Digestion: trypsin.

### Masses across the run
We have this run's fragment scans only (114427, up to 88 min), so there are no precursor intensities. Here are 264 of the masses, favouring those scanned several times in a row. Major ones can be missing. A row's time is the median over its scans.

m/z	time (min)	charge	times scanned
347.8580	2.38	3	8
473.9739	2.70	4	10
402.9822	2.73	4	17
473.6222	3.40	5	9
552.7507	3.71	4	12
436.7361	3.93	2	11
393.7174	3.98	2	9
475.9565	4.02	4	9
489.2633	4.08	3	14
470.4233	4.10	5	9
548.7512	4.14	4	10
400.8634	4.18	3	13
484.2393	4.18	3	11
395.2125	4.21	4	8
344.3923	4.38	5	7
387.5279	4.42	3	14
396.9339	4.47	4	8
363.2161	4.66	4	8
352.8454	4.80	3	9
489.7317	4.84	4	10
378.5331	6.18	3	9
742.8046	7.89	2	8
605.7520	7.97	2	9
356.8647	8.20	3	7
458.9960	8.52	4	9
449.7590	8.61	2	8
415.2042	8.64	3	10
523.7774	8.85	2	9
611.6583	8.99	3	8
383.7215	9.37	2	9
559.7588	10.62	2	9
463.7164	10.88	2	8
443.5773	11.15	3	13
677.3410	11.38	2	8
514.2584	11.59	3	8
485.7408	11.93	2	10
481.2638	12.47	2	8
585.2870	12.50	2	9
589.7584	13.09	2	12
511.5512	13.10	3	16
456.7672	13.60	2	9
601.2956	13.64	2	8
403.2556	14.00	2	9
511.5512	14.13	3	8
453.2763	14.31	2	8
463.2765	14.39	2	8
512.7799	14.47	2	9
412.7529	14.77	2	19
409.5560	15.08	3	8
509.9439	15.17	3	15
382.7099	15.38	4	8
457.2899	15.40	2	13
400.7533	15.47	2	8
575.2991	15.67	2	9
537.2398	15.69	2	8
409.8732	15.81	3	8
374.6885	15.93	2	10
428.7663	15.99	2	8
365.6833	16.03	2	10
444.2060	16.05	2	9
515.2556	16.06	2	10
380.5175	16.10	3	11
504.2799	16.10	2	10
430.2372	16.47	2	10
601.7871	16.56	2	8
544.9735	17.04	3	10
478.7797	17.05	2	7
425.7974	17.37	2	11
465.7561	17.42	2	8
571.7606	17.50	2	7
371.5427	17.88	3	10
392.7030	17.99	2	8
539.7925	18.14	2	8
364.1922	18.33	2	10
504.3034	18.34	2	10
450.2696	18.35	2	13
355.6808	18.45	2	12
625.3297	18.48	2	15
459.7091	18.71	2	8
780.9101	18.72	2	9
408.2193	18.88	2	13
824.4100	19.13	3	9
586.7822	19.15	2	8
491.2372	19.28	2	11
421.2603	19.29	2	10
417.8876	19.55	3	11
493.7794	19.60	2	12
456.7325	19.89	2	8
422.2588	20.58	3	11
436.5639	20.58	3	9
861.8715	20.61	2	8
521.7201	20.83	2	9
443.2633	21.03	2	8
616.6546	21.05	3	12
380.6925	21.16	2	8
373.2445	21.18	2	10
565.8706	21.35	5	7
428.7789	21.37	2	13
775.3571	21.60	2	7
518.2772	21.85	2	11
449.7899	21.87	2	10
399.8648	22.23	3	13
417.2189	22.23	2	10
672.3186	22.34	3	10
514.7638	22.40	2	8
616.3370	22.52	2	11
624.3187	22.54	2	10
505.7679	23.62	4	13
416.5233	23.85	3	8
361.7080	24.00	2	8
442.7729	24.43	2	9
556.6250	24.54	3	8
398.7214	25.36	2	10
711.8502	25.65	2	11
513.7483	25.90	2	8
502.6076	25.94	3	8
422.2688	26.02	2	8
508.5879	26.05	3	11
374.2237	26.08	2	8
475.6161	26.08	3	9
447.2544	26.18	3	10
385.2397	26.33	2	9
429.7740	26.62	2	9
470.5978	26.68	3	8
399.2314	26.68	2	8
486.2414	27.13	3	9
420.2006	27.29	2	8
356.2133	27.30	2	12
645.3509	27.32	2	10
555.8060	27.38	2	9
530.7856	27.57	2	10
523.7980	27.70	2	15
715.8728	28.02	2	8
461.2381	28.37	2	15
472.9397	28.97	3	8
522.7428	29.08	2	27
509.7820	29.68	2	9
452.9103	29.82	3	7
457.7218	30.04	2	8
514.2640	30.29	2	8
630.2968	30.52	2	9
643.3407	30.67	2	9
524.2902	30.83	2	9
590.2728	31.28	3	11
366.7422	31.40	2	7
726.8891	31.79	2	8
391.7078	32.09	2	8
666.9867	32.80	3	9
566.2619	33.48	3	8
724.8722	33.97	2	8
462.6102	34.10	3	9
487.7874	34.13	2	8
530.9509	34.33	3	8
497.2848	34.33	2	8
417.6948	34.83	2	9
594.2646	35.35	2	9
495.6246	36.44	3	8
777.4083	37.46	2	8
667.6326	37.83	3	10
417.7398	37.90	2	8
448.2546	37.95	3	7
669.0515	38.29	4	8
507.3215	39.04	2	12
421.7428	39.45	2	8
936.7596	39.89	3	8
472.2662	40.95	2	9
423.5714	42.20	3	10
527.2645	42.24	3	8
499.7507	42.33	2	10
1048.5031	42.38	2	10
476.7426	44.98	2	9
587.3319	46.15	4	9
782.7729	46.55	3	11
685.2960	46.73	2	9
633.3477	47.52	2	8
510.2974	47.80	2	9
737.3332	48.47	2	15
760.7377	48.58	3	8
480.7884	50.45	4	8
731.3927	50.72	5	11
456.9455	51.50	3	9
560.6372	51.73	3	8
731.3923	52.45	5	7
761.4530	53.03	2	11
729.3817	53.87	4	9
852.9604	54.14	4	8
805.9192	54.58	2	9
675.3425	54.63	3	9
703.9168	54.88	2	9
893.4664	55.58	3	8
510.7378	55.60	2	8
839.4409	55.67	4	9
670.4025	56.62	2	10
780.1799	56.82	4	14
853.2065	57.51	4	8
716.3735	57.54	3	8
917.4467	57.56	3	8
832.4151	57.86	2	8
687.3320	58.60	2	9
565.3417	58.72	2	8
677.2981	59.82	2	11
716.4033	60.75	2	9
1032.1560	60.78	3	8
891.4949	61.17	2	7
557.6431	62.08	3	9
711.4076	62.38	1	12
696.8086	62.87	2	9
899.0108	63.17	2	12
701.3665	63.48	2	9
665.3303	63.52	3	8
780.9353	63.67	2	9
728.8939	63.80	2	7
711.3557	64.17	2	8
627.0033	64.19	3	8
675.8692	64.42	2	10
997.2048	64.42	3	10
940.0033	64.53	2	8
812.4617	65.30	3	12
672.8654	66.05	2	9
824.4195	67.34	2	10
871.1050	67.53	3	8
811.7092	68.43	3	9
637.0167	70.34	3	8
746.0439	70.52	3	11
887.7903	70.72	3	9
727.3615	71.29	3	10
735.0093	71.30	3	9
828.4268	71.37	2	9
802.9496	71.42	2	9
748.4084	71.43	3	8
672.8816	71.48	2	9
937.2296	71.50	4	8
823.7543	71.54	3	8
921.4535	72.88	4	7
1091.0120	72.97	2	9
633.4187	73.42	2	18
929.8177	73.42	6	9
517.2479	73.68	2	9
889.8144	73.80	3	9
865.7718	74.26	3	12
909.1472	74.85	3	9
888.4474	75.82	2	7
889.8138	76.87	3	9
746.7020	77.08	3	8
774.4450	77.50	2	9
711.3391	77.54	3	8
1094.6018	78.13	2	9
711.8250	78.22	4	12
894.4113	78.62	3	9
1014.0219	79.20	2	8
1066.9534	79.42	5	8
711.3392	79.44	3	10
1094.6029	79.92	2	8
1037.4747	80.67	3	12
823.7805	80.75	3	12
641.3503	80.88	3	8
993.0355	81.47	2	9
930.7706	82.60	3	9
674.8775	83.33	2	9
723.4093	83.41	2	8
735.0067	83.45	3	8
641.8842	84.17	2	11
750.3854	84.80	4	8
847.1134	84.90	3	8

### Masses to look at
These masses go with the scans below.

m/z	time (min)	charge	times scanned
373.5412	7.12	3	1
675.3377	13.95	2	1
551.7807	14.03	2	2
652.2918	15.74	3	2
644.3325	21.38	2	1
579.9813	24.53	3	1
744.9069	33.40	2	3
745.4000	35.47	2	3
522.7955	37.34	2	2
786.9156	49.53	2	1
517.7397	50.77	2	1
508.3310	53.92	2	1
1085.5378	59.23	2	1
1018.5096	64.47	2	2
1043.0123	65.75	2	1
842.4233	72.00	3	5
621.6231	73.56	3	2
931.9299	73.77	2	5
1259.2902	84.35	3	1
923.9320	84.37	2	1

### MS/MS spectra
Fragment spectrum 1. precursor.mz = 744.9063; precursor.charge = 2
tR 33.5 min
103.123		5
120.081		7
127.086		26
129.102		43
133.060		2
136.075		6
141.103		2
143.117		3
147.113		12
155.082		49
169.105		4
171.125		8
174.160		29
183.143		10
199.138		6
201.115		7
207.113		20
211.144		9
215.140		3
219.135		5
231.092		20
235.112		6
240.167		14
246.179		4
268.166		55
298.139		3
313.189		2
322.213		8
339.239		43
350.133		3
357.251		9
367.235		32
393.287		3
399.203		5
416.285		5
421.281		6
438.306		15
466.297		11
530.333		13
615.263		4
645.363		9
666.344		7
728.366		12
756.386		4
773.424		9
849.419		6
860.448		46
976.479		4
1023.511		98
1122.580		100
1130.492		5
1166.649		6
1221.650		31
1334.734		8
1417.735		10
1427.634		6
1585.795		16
Putative IDs:
  GPLVVYSQDNGLVK | 0.99
Fragment matches:
m/z 147.11: y1+
m/z 246.18: y2+
m/z 416.29: y4+
m/z 530.33: y5+
m/z 645.36: y6+
m/z 773.42: y7+
m/z 860.45: y8+
m/z 1023.51: y9+
m/z 1122.58: y10+
m/z 1221.65: y11+
m/z 1334.73: y12+
m/z 155.08: b2+
m/z 268.17: b3+
m/z 367.24: b4+
m/z 129.10: y1-H2O+
m/z 756.39: y7-NH3+
m/z 127.09: a2+
m/z 339.24: a4+
m/z 211.14: int. PL
m/z 136.08: immonium Y

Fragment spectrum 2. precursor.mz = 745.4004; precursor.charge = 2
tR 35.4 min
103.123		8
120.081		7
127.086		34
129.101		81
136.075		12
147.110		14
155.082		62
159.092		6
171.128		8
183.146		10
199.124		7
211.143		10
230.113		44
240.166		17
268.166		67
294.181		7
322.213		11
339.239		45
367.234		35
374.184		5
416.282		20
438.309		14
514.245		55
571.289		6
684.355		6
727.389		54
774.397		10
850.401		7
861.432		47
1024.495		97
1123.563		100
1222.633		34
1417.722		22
Compared with scan 1, the neutral mass is about 0.99 Da heavier. Shared peaks include scan 1's b2+, b3+, b4+, y1+ and y4+. Moved by the same mass: scan 1's y7+ to 774.40, y8+ to 861.43, y9+ to 1024.50, y10+ to 1123.56, y11+ to 1222.63.
Putative IDs:
  GPLVVYSQDN[+0.9840]GLVK | 0.95
Fragment matches:
m/z 147.11: y1+
m/z 416.28: y4+
m/z 774.40: y7+
m/z 861.43: y8+
m/z 1024.50: y9+
m/z 1123.56: y10+
m/z 1222.63: y11+
m/z 155.08: b2+
m/z 268.17: b3+
m/z 367.23: b4+
m/z 129.10: y1-H2O+
m/z 127.09: a2+
m/z 339.24: a4+
m/z 211.14: int. PL
m/z 136.08: immonium Y

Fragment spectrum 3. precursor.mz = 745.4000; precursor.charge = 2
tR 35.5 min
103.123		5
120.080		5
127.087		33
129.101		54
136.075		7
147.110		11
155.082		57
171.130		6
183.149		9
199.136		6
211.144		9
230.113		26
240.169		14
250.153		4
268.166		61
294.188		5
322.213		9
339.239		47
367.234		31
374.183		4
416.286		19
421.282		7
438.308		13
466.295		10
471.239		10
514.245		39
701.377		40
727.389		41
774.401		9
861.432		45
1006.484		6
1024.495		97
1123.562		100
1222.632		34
Same precursor as scan 2 and at about the same time. Recurring here: that scan's b4+, y1+, y4+, y7+, y8+, y9+, y10+ and y11+.
Putative IDs:
  GPLVVYSQDN[+0.9840]GLVK | 0.95
Fragment matches:
m/z 147.11: y1+
m/z 416.29: y4+
m/z 774.40: y7+
m/z 861.43: y8+
m/z 1024.50: y9+
m/z 1123.56: y10+
m/z 1222.63: y11+
m/z 155.08: b2+
m/z 268.17: b3+
m/z 367.23: b4+
m/z 129.10: y1-H2O+
m/z 1006.48: y9-H2O+
m/z 250.15: b3-H2O+
m/z 127.09: a2+
m/z 240.17: a3+
m/z 339.24: a4+
m/z 183.15: int. PL-CO
m/z 211.14: int. PL
m/z 136.08: immonium Y

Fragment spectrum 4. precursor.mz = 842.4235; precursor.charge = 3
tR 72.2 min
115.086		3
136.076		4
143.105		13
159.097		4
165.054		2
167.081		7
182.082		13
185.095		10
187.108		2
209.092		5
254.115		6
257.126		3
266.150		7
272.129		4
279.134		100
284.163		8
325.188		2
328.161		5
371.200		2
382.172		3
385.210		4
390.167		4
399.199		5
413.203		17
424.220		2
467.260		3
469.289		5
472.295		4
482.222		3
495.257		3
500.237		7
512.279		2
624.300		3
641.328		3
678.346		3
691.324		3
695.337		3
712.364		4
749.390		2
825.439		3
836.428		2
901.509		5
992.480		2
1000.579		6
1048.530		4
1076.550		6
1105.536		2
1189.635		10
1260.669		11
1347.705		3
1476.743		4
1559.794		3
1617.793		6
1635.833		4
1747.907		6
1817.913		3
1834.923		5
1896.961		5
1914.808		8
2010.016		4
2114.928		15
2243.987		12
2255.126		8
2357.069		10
Putative IDs:
  AAANALEAINHIASETGLSPSVEPY | 0.99
Fragment matches:
m/z 182.08: y1+
m/z 279.13: y2+
m/z 691.32: y6+
m/z 328.16: b4+
m/z 399.20: b5+
m/z 512.28: b6+
m/z 641.33: b7+
m/z 712.36: b8+
m/z 825.44: b9+
m/z 1076.55: b11+
m/z 1189.64: b12+
m/z 1260.67: b13+
m/z 1347.71: b14+
m/z 1476.74: b15+
m/z 1747.91: b18+
m/z 1834.92: b19+
m/z 390.17: y3-H2O+
m/z 382.17: b5-NH3+
m/z 495.26: b6-NH3+
m/z 624.30: b7-NH3+
m/z 695.34: b8-NH3+
m/z 1559.79: b16-H2O+
m/z 1617.79: b17-NH3+
m/z 1817.91: b19-NH3+
m/z 115.09: a2+
m/z 836.43: precursor-H2O+++
m/z 187.11: int. SV
m/z 257.13: int. AAN
m/z 266.15: int. PSV-H2O
m/z 284.16: int. PSV
m/z 385.21: int. ALEA
m/z 413.20: int. PSVE
m/z 136.08: immonium Y

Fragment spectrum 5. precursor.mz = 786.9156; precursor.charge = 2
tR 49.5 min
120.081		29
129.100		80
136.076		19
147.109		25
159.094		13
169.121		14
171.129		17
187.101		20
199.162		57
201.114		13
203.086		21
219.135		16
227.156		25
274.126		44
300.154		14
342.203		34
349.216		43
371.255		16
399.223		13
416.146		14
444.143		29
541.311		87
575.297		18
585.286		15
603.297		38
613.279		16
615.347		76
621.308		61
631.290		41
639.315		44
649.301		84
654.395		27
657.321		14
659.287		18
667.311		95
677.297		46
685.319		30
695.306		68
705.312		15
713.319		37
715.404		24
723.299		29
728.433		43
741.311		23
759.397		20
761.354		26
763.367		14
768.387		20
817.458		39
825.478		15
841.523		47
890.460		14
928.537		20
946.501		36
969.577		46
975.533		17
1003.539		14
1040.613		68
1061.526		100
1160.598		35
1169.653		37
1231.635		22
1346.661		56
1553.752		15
Putative IDs:
  LLDAVDEYIPTPAR | 0.99
Fragment matches:
m/z 541.31: y5+
m/z 654.40: y6+
m/z 817.46: y7+
m/z 946.50: y8+
m/z 1061.53: y9+
m/z 1160.60: y10+
m/z 1231.64: y11+
m/z 1346.66: y12+
m/z 342.20: b3+
m/z 300.15: int. LDA
m/z 399.22: int. LDAV
m/z 136.08: immonium Y

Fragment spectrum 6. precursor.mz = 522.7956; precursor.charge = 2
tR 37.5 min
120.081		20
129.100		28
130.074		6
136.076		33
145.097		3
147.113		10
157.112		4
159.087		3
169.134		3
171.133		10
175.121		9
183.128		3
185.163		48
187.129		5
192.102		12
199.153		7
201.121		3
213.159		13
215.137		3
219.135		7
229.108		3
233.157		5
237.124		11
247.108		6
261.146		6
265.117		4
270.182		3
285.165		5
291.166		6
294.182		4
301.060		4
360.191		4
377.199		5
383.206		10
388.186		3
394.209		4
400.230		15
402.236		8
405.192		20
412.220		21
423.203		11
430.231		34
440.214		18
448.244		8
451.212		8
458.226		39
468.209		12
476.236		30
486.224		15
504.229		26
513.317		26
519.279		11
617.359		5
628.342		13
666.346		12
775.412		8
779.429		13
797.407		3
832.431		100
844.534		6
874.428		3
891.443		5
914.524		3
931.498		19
Putative IDs:
  IVGFDLPQR | 0.99
Fragment matches:
m/z 175.12: y1+
m/z 400.23: y3+
m/z 513.32: y4+
m/z 628.34: y5+
m/z 775.41: y6+
m/z 832.43: y7+
m/z 931.50: y8+
m/z 213.16: b2+
m/z 270.18: b3+
m/z 285.17: y2-H2O+
m/z 383.21: y3-NH3+
m/z 185.16: a2+
m/z 120.08: immonium F

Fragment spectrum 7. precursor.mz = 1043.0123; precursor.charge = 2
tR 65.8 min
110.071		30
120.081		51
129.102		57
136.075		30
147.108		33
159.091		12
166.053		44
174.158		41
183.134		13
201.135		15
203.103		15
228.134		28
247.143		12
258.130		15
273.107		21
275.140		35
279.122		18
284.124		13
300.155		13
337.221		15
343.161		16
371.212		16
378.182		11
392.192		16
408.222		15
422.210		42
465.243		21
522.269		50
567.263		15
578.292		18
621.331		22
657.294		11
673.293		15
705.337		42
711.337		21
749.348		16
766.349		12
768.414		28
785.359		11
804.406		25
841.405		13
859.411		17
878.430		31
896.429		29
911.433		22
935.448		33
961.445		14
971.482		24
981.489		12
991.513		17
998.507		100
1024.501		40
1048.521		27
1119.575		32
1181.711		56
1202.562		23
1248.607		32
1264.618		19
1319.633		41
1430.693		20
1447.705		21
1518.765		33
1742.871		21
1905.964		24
Putative IDs:
  ASNFFAQAEALMVGKDEEK | 0.90
Fragment matches:
m/z 705.34: y6+
m/z 804.41: y7+
m/z 935.45: y8+
m/z 1048.52: y9+
m/z 1119.58: y10+
m/z 1248.61: y11+
m/z 1319.63: y12+
m/z 1447.71: y13+
m/z 1518.77: y14+
m/z 567.26: b5+
m/z 766.35: b7+
m/z 129.10: y1-H2O+
m/z 1430.69: y13-NH3+
m/z 896.43: b17-H2O++
m/z 961.45: b18-NH3++
m/z 120.08: immonium F

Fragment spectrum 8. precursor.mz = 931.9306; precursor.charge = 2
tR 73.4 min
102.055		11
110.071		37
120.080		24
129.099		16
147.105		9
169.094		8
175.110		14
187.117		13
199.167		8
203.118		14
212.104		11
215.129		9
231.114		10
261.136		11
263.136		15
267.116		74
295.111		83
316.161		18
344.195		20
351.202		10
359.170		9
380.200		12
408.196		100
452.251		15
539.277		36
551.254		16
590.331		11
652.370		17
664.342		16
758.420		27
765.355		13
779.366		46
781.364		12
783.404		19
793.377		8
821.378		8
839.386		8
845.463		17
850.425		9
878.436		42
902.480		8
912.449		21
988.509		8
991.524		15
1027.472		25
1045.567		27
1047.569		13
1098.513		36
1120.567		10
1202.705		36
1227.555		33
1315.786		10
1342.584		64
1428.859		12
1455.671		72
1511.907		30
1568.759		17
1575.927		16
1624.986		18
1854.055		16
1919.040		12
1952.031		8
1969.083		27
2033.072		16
Putative IDs:
  M[+15.9949]FILDEADEMLSTGFK | 0.99
Fragment matches:
m/z 351.20: y3+
m/z 452.25: y4+
m/z 539.28: y5+
m/z 652.37: y6+
m/z 783.40: y7+
m/z 912.45: y8+
m/z 1027.47: y9+
m/z 1098.51: y10+
m/z 1227.56: y11+
m/z 1342.58: y12+
m/z 1455.67: y13+
m/z 1568.76: y14+
m/z 295.11: b2+
m/z 408.20: b3+
m/z 765.36: b6+
m/z 231.11: b2-CH4SO+
m/z 344.20: b3-CH4SO+
m/z 267.12: a2+
m/z 380.20: a3+
m/z 102.06: immonium E
m/z 120.08: immonium F

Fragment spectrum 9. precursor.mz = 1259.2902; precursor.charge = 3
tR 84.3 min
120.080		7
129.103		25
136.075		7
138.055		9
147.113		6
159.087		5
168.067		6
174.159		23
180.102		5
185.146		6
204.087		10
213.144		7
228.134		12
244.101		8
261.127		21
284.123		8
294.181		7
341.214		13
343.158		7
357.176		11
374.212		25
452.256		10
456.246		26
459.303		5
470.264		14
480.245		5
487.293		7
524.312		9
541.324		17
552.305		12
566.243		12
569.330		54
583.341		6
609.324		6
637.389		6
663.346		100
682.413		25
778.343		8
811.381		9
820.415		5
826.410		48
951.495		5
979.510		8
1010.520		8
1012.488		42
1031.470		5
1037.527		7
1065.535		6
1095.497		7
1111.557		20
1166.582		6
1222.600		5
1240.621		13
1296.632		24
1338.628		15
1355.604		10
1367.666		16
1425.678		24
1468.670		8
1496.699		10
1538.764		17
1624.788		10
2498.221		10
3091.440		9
Putative IDs:
  IVENLIPADPANPDSTEM[+15.9949]LIQEAGQVWYPNSAFK via the M+2 peak | 0.55
  IVENLIP[+15.9949]ADPANPDSTEMLIQEAGQVWYPNSAFK via the M+2 peak | 0.10
  IVENLIPADP[+15.9949]ANPDSTEMLIQEAGQVWYPNSAFK via the M+2 peak | 0.10
  IVENLIPADPANP[+15.9949]DSTEMLIQEAGQVWYPNSAFK via the M+2 peak | 0.10
The site of the modification is ambiguous.
Fragment matches, taking the likeliest candidate:
m/z 147.11: y1+
m/z 294.18: y2+
m/z 663.35: y6+
m/z 826.41: y7+
m/z 1012.49: y8+
m/z 1111.56: y9+
m/z 1296.63: y11+
m/z 1367.67: y12+
m/z 1624.79: y14+
m/z 456.25: b4+
m/z 569.33: b5+
m/z 682.41: b6+
m/z 129.10: y1-H2O+
m/z 1222.60: y10-NH3+
m/z 552.31: b5-NH3+
m/z 228.13: int. NL
m/z 261.13: int. M[+15.9949]L
m/z 284.12: int. PAD
m/z 343.16: int. VEN
m/z 357.18: int. ENL
m/z 374.21: int. M[+15.9949]LI
m/z 470.26: int. ENLI
m/z 120.08: immonium F
m/z 136.08: immonium Y

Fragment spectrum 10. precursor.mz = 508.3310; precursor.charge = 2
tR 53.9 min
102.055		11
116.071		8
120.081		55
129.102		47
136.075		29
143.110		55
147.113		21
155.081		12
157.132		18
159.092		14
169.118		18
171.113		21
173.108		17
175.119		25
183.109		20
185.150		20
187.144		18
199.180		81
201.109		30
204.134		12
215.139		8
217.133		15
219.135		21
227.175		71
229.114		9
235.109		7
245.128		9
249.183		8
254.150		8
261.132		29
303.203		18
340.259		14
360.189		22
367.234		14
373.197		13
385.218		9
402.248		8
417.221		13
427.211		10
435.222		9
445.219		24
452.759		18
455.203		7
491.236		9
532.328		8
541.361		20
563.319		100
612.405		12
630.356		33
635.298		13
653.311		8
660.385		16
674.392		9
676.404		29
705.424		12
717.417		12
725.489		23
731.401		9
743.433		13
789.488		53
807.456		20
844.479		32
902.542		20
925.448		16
Putative IDs:
  ILLLPYVGK | 0.99
Fragment matches:
m/z 147.11: y1+
m/z 204.13: y2+
m/z 303.20: y3+
m/z 563.32: y5+
m/z 676.40: y6+
m/z 789.49: y7+
m/z 227.18: b2+
m/z 340.26: b3+
m/z 129.10: y1-H2O+
m/z 199.18: a2+
m/z 360.19: int. PYV
m/z 136.08: immonium Y

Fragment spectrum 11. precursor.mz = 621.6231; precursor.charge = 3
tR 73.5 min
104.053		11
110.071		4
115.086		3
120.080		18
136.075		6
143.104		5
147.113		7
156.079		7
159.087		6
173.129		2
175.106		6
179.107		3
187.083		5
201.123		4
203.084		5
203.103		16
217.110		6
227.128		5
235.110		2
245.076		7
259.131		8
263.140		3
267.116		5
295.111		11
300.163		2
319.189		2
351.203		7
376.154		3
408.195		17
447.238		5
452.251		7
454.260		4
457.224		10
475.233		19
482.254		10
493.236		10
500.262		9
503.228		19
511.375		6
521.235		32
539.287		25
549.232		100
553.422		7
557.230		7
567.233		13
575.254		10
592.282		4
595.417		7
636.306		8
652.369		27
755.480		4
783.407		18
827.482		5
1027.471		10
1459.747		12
Same neutral mass as scan 8, in a different charge state and at about the same time. Shared peaks include scan 8's b2+, b3+, y3+, y4+, y5+, y6+, y7+ and y9+.
Putative IDs:
  M[+15.9949]FILDEADEMLSTGFK | 0.99
Fragment matches:
m/z 147.11: y1+
m/z 351.20: y3+
m/z 452.25: y4+
m/z 539.29: y5+
m/z 652.37: y6+
m/z 783.41: y7+
m/z 1027.47: y9+
m/z 295.11: b2+
m/z 408.20: b3+
m/z 636.31: b5+
m/z 267.12: a2+
m/z 104.05: immonium M
m/z 120.08: immonium F

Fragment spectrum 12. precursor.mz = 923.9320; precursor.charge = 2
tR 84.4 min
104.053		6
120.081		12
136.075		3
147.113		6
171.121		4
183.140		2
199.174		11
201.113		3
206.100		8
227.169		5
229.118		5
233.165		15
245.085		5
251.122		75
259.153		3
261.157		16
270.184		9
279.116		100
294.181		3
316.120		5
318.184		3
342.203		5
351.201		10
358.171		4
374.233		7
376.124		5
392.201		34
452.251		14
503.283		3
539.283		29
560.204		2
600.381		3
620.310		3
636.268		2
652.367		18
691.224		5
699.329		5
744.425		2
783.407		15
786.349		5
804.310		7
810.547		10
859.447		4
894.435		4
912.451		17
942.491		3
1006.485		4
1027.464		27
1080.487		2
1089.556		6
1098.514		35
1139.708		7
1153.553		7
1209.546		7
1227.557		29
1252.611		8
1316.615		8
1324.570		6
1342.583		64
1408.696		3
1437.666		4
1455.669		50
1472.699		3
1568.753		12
Compared with scan 8, this peptide measures about 16.00 Da lighter. Shared peaks include scan 8's y6+, y7+, y8+, y10+, y11+, y12+, y13+ and y14+. Shifted by that mass: scan 8's b2+ to 279.12, b3+ to 392.20.
Putative IDs:
  MFILDEADEMLSTGFK | 0.99
Fragment matches:
m/z 147.11: y1+
m/z 294.18: y2+
m/z 351.20: y3+
m/z 452.25: y4+
m/z 539.28: y5+
m/z 652.37: y6+
m/z 783.41: y7+
m/z 912.45: y8+
m/z 1098.51: y10+
m/z 1227.56: y11+
m/z 1342.58: y12+
m/z 1455.67: y13+
m/z 1568.75: y14+
m/z 279.12: b2+
m/z 392.20: b3+
m/z 620.31: b5+
m/z 894.44: y8-H2O+
m/z 1209.55: y11-H2O+
m/z 1324.57: y12-H2O+
m/z 1437.67: y13-H2O+
m/z 251.12: a2+
m/z 229.12: int. LD
m/z 342.20: int. ILD
m/z 104.05: immonium M
m/z 120.08: immonium F
Apparently also in the isolation window: LFLGVYFM[+15.9949]DQIEAGVK (2+, m/z 923.48): y5+ 503.28, y7+ 744.43, y8+ 859.45, y9+ 1006.49, y10+ 1153.55, y11+ 1316.62

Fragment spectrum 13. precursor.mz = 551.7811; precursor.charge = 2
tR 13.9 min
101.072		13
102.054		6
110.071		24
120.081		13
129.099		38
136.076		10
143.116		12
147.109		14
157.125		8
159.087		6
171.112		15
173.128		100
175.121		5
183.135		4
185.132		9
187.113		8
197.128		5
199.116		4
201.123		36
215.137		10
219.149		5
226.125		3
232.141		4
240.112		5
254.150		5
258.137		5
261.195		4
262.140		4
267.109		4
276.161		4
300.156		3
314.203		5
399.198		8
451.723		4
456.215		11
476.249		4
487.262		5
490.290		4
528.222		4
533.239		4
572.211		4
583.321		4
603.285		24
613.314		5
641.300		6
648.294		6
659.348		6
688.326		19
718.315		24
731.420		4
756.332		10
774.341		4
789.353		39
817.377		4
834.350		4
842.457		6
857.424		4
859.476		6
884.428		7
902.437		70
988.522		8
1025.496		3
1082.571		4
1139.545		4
Putative IDs:
  TVLADFGHDK | 0.99
Fragment matches:
m/z 262.14: y2+
m/z 399.20: y3+
m/z 456.22: y4+
m/z 603.29: y5+
m/z 718.32: y6+
m/z 789.35: y7+
m/z 902.44: y8+
m/z 451.72: y8++
m/z 201.12: b2+
m/z 314.20: b3+
m/z 884.43: y8-H2O+
m/z 173.13: a2+
m/z 300.16: int. LAD
m/z 110.07: immonium H
m/z 120.08: immonium F

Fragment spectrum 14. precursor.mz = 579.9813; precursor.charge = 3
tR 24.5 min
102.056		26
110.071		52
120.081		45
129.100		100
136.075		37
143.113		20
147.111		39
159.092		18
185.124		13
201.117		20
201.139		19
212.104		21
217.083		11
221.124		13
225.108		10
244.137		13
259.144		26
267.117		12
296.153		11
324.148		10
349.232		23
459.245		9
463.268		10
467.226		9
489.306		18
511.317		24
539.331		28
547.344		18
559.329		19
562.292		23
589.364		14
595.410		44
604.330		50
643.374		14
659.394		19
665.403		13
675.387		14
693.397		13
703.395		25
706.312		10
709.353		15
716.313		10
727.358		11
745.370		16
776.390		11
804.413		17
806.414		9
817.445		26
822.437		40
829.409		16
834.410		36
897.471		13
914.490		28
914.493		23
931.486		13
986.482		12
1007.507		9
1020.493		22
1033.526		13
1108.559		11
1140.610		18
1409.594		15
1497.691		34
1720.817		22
Putative IDs:
  LLEHSIEPNVDLQTK via the M+2 peak | 0.99
Fragment matches:
m/z 147.11: y1+
m/z 489.31: y4+
m/z 604.33: y5+
m/z 703.40: y6+
m/z 817.45: y7+
m/z 914.49: y8+
m/z 693.40: b6+
m/z 822.44: b7+
m/z 1033.53: b9+
m/z 897.47: y8-NH3+
m/z 562.29: b5-H2O+
m/z 675.39: b6-H2O+
m/z 804.41: b7-H2O+
m/z 467.23: int. LEHS
m/z 102.06: immonium E
m/z 110.07: immonium H

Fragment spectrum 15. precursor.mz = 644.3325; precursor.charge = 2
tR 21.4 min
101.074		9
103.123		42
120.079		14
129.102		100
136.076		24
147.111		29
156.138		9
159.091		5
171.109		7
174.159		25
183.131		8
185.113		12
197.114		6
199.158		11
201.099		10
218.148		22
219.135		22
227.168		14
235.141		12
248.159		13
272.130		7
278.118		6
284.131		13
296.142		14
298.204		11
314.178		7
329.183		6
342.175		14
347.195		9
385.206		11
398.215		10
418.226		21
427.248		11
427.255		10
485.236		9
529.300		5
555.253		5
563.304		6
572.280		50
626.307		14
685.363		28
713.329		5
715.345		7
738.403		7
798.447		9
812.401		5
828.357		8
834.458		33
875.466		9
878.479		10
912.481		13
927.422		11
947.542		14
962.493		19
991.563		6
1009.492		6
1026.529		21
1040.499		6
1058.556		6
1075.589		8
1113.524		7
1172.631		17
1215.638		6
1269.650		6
Putative IDs:
  DPLSHYDVITK | 0.99
Fragment matches:
m/z 147.11: y1+
m/z 248.16: y2+
m/z 738.40: y6+
m/z 875.47: y7+
m/z 962.49: y8+
m/z 1075.59: y9+
m/z 1172.63: y10+
m/z 713.33: b6+
m/z 828.36: b7+
m/z 927.42: b8+
m/z 1040.50: b9+
m/z 129.10: y1-H2O+
m/z 1058.56: y9-NH3+
m/z 136.08: immonium Y

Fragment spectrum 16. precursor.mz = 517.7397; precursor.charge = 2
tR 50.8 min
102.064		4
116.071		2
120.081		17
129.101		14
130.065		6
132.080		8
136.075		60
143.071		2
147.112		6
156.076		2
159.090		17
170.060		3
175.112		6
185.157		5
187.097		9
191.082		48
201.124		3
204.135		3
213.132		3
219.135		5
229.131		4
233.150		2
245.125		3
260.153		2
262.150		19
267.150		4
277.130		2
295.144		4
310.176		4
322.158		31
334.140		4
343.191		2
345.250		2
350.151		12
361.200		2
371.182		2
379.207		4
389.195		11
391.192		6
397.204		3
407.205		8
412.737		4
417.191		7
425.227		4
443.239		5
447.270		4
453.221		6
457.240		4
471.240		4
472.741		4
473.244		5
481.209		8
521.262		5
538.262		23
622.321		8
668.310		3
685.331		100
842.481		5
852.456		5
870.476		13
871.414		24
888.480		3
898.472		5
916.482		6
Putative IDs:
  YWNNFYK | 0.95
Fragment matches:
m/z 147.11: y1+
m/z 310.18: y2+
m/z 457.24: y3+
m/z 685.33: y5+
m/z 871.41: y6+
m/z 350.15: b2+
m/z 129.10: y1-H2O+
m/z 668.31: y5-NH3+
m/z 322.16: a2+
m/z 120.08: immonium F
m/z 136.08: immonium Y
m/z 159.09: immonium W

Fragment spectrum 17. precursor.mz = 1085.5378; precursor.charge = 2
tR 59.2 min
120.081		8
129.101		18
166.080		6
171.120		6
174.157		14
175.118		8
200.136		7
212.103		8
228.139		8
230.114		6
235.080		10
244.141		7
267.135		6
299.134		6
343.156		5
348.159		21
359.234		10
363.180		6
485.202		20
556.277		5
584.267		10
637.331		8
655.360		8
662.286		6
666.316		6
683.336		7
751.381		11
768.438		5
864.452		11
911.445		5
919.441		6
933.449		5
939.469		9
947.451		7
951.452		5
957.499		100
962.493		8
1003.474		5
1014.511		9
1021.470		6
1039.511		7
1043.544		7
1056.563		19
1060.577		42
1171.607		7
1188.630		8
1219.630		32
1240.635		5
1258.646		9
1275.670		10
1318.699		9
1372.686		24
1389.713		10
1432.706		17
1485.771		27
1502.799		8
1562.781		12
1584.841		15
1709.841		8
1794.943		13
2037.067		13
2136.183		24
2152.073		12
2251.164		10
Putative IDs:
  M[+15.9949]SILFEDVYVPGSETPTLR | 0.90
Fragment matches:
m/z 175.12: y1+
m/z 957.50: y9+
m/z 1056.56: y10+
m/z 1219.63: y11+
m/z 1318.70: y12+
m/z 1562.78: y14+
m/z 1709.84: y15+
m/z 348.16: b3+
m/z 951.45: b8+
m/z 933.45: b8-H2O+
m/z 120.08: immonium F

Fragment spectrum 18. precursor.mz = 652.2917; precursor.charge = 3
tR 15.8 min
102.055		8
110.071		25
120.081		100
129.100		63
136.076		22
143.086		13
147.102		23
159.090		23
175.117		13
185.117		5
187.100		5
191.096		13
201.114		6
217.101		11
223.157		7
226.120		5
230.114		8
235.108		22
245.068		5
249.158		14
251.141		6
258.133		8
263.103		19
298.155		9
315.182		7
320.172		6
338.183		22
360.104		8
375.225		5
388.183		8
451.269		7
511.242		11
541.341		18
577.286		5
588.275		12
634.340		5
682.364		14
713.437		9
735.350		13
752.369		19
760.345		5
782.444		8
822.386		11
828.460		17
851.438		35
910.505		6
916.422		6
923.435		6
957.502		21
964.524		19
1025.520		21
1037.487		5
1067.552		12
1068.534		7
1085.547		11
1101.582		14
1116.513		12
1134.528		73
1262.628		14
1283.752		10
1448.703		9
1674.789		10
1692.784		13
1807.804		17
Putative IDs:
  FDEDWKPNTSGTSDVEK | 0.99
Fragment matches:
m/z 375.23: y3+
m/z 577.29: y5+
m/z 735.35: y7+
m/z 822.39: y8+
m/z 923.44: y9+
m/z 1037.49: y10+
m/z 1134.53: y11+
m/z 1262.63: y12+
m/z 1448.70: y13+
m/z 1692.78: y15+
m/z 1807.80: y16+
m/z 263.10: b2+
m/z 1116.51: y11-H2O+
m/z 235.11: a2+
m/z 360.10: int. DED
m/z 102.06: immonium E
m/z 120.08: immonium F
m/z 159.09: immonium W

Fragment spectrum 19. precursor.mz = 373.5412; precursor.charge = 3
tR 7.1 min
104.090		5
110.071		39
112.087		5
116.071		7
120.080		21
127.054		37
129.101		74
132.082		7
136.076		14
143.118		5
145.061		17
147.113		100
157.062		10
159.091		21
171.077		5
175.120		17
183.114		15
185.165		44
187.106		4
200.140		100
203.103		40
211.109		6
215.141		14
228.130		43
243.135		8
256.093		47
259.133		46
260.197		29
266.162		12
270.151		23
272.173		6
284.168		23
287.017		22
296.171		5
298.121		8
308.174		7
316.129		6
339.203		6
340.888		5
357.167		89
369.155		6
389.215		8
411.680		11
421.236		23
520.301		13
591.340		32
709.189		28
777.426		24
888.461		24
Putative IDs:
  VIEWAVHHK | 0.95
Fragment matches:
m/z 147.11: y1+
m/z 284.17: y2+
m/z 421.24: y3+
m/z 520.30: y4+
m/z 591.34: y5+
m/z 296.17: y5++
m/z 777.43: y6+
m/z 389.22: y6++
m/z 129.10: y1-H2O+
m/z 266.16: y2-H2O+
m/z 888.46: y7-H2O+
m/z 185.17: a2+
m/z 308.17: int. AVH
m/z 110.07: immonium H
m/z 159.09: immonium W

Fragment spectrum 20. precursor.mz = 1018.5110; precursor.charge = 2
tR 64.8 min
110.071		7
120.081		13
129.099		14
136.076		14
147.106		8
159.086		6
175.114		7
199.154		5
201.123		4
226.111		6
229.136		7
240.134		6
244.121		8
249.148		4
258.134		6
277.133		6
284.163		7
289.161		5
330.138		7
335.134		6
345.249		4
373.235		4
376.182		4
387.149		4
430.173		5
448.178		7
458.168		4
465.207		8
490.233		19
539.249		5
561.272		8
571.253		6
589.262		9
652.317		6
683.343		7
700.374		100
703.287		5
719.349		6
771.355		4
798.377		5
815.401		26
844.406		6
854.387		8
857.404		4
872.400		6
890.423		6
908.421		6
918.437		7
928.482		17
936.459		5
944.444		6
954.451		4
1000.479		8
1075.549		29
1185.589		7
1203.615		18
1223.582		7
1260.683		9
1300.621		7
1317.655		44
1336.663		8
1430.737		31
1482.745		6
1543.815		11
Putative IDs:
  SANGYLLNQFLDPISNNR | 0.99
Fragment matches:
m/z 289.16: y2+
m/z 490.23: y4+
m/z 700.37: y6+
m/z 815.40: y7+
m/z 928.48: y8+
m/z 1075.55: y9+
m/z 1203.62: y10+
m/z 1317.66: y11+
m/z 1430.74: y12+
m/z 1543.82: y13+
m/z 330.14: b4+
m/z 1336.66: b12+
m/z 683.34: y6-NH3+
m/z 798.38: y7-NH3+
m/z 1185.59: y10-H2O+
m/z 1300.62: y11-NH3+
m/z 589.26: b6-NH3+
m/z 944.44: b9-NH3+
m/z 201.12: int. IS
m/z 335.13: int. NGY
m/z 120.08: immonium F
m/z 136.08: immonium Y

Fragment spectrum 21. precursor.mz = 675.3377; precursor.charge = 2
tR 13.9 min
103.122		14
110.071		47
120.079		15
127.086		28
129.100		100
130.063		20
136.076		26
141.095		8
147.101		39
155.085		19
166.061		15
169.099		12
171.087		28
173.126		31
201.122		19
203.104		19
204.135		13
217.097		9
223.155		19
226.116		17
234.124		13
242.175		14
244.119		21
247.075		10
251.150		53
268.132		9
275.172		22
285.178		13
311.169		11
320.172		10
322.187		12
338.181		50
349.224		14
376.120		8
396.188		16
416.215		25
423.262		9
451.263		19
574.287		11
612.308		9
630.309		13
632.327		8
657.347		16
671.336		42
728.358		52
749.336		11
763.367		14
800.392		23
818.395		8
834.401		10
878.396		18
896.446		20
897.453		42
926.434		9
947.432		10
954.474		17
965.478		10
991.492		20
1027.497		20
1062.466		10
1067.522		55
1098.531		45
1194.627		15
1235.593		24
Putative IDs: none found

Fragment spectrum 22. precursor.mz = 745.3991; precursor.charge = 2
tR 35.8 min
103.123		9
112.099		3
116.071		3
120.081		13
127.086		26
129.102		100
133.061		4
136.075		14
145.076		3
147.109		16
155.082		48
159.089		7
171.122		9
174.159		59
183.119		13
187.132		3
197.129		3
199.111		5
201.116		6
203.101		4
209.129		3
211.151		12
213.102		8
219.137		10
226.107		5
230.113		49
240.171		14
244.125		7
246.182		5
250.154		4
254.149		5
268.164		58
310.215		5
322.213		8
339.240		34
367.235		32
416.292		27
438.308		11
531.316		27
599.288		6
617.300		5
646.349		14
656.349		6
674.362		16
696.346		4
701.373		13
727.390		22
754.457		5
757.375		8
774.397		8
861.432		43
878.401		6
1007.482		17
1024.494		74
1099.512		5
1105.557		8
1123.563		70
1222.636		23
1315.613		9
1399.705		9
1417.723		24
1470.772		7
The same precursor as scan 3 and at about the same time. The peaks in common include scan 3's b3+, b4+, y4+, y7+, y8+, y9+, y10+ and y11+.
Putative IDs:
  GPLVVYSQDN[+0.9840]GLVK | 0.99
Fragment matches:
m/z 246.18: y2+
m/z 416.29: y4+
m/z 531.32: y5+
m/z 646.35: y6+
m/z 774.40: y7+
m/z 861.43: y8+
m/z 1024.49: y9+
m/z 1123.56: y10+
m/z 1222.64: y11+
m/z 155.08: b2+
m/z 268.16: b3+
m/z 367.24: b4+
m/z 129.10: y1-H2O+
m/z 757.38: y7-NH3+
m/z 1007.48: y9-NH3+
m/z 1105.56: y10-H2O+
m/z 250.15: b3-H2O+
m/z 127.09: a2+
m/z 240.17: a3+
m/z 339.24: a4+
m/z 310.22: int. PLV
m/z 136.08: immonium Y

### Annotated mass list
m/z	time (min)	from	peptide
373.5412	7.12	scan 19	VIEWAVHHK
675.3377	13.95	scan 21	unknown
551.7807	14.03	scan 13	TVLADFGHDK
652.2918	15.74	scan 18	FDEDWKPNTSGTSDVEK
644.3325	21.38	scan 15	DPLSHYDVITK
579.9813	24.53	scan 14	LLEHSIEPNVDLQTK via the M+2 peak
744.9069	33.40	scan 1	GPLVVYSQDNGLVK
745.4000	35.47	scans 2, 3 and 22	GPLVVYSQDN[+0.9840]GLVK
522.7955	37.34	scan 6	IVGFDLPQR
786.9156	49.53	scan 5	LLDAVDEYIPTPAR
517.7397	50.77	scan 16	YWNNFYK
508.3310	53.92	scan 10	ILLLPYVGK
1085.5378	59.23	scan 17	M[+15.9949]SILFEDVYVPGSETPTLR
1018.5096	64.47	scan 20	SANGYLLNQFLDPISNNR
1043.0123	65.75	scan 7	ASNFFAQAEALMVGKDEEK
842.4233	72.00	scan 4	AAANALEAINHIASETGLSPSVEPY
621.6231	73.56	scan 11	M[+15.9949]FILDEADEMLSTGFK
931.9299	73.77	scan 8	M[+15.9949]FILDEADEMLSTGFK
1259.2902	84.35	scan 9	IVENLIPADPANPDSTEM[+15.9949]LIQEAGQVWYPNSAFK via the M+2 peak (site uncertain)
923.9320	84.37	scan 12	MFILDEADEMLSTGFK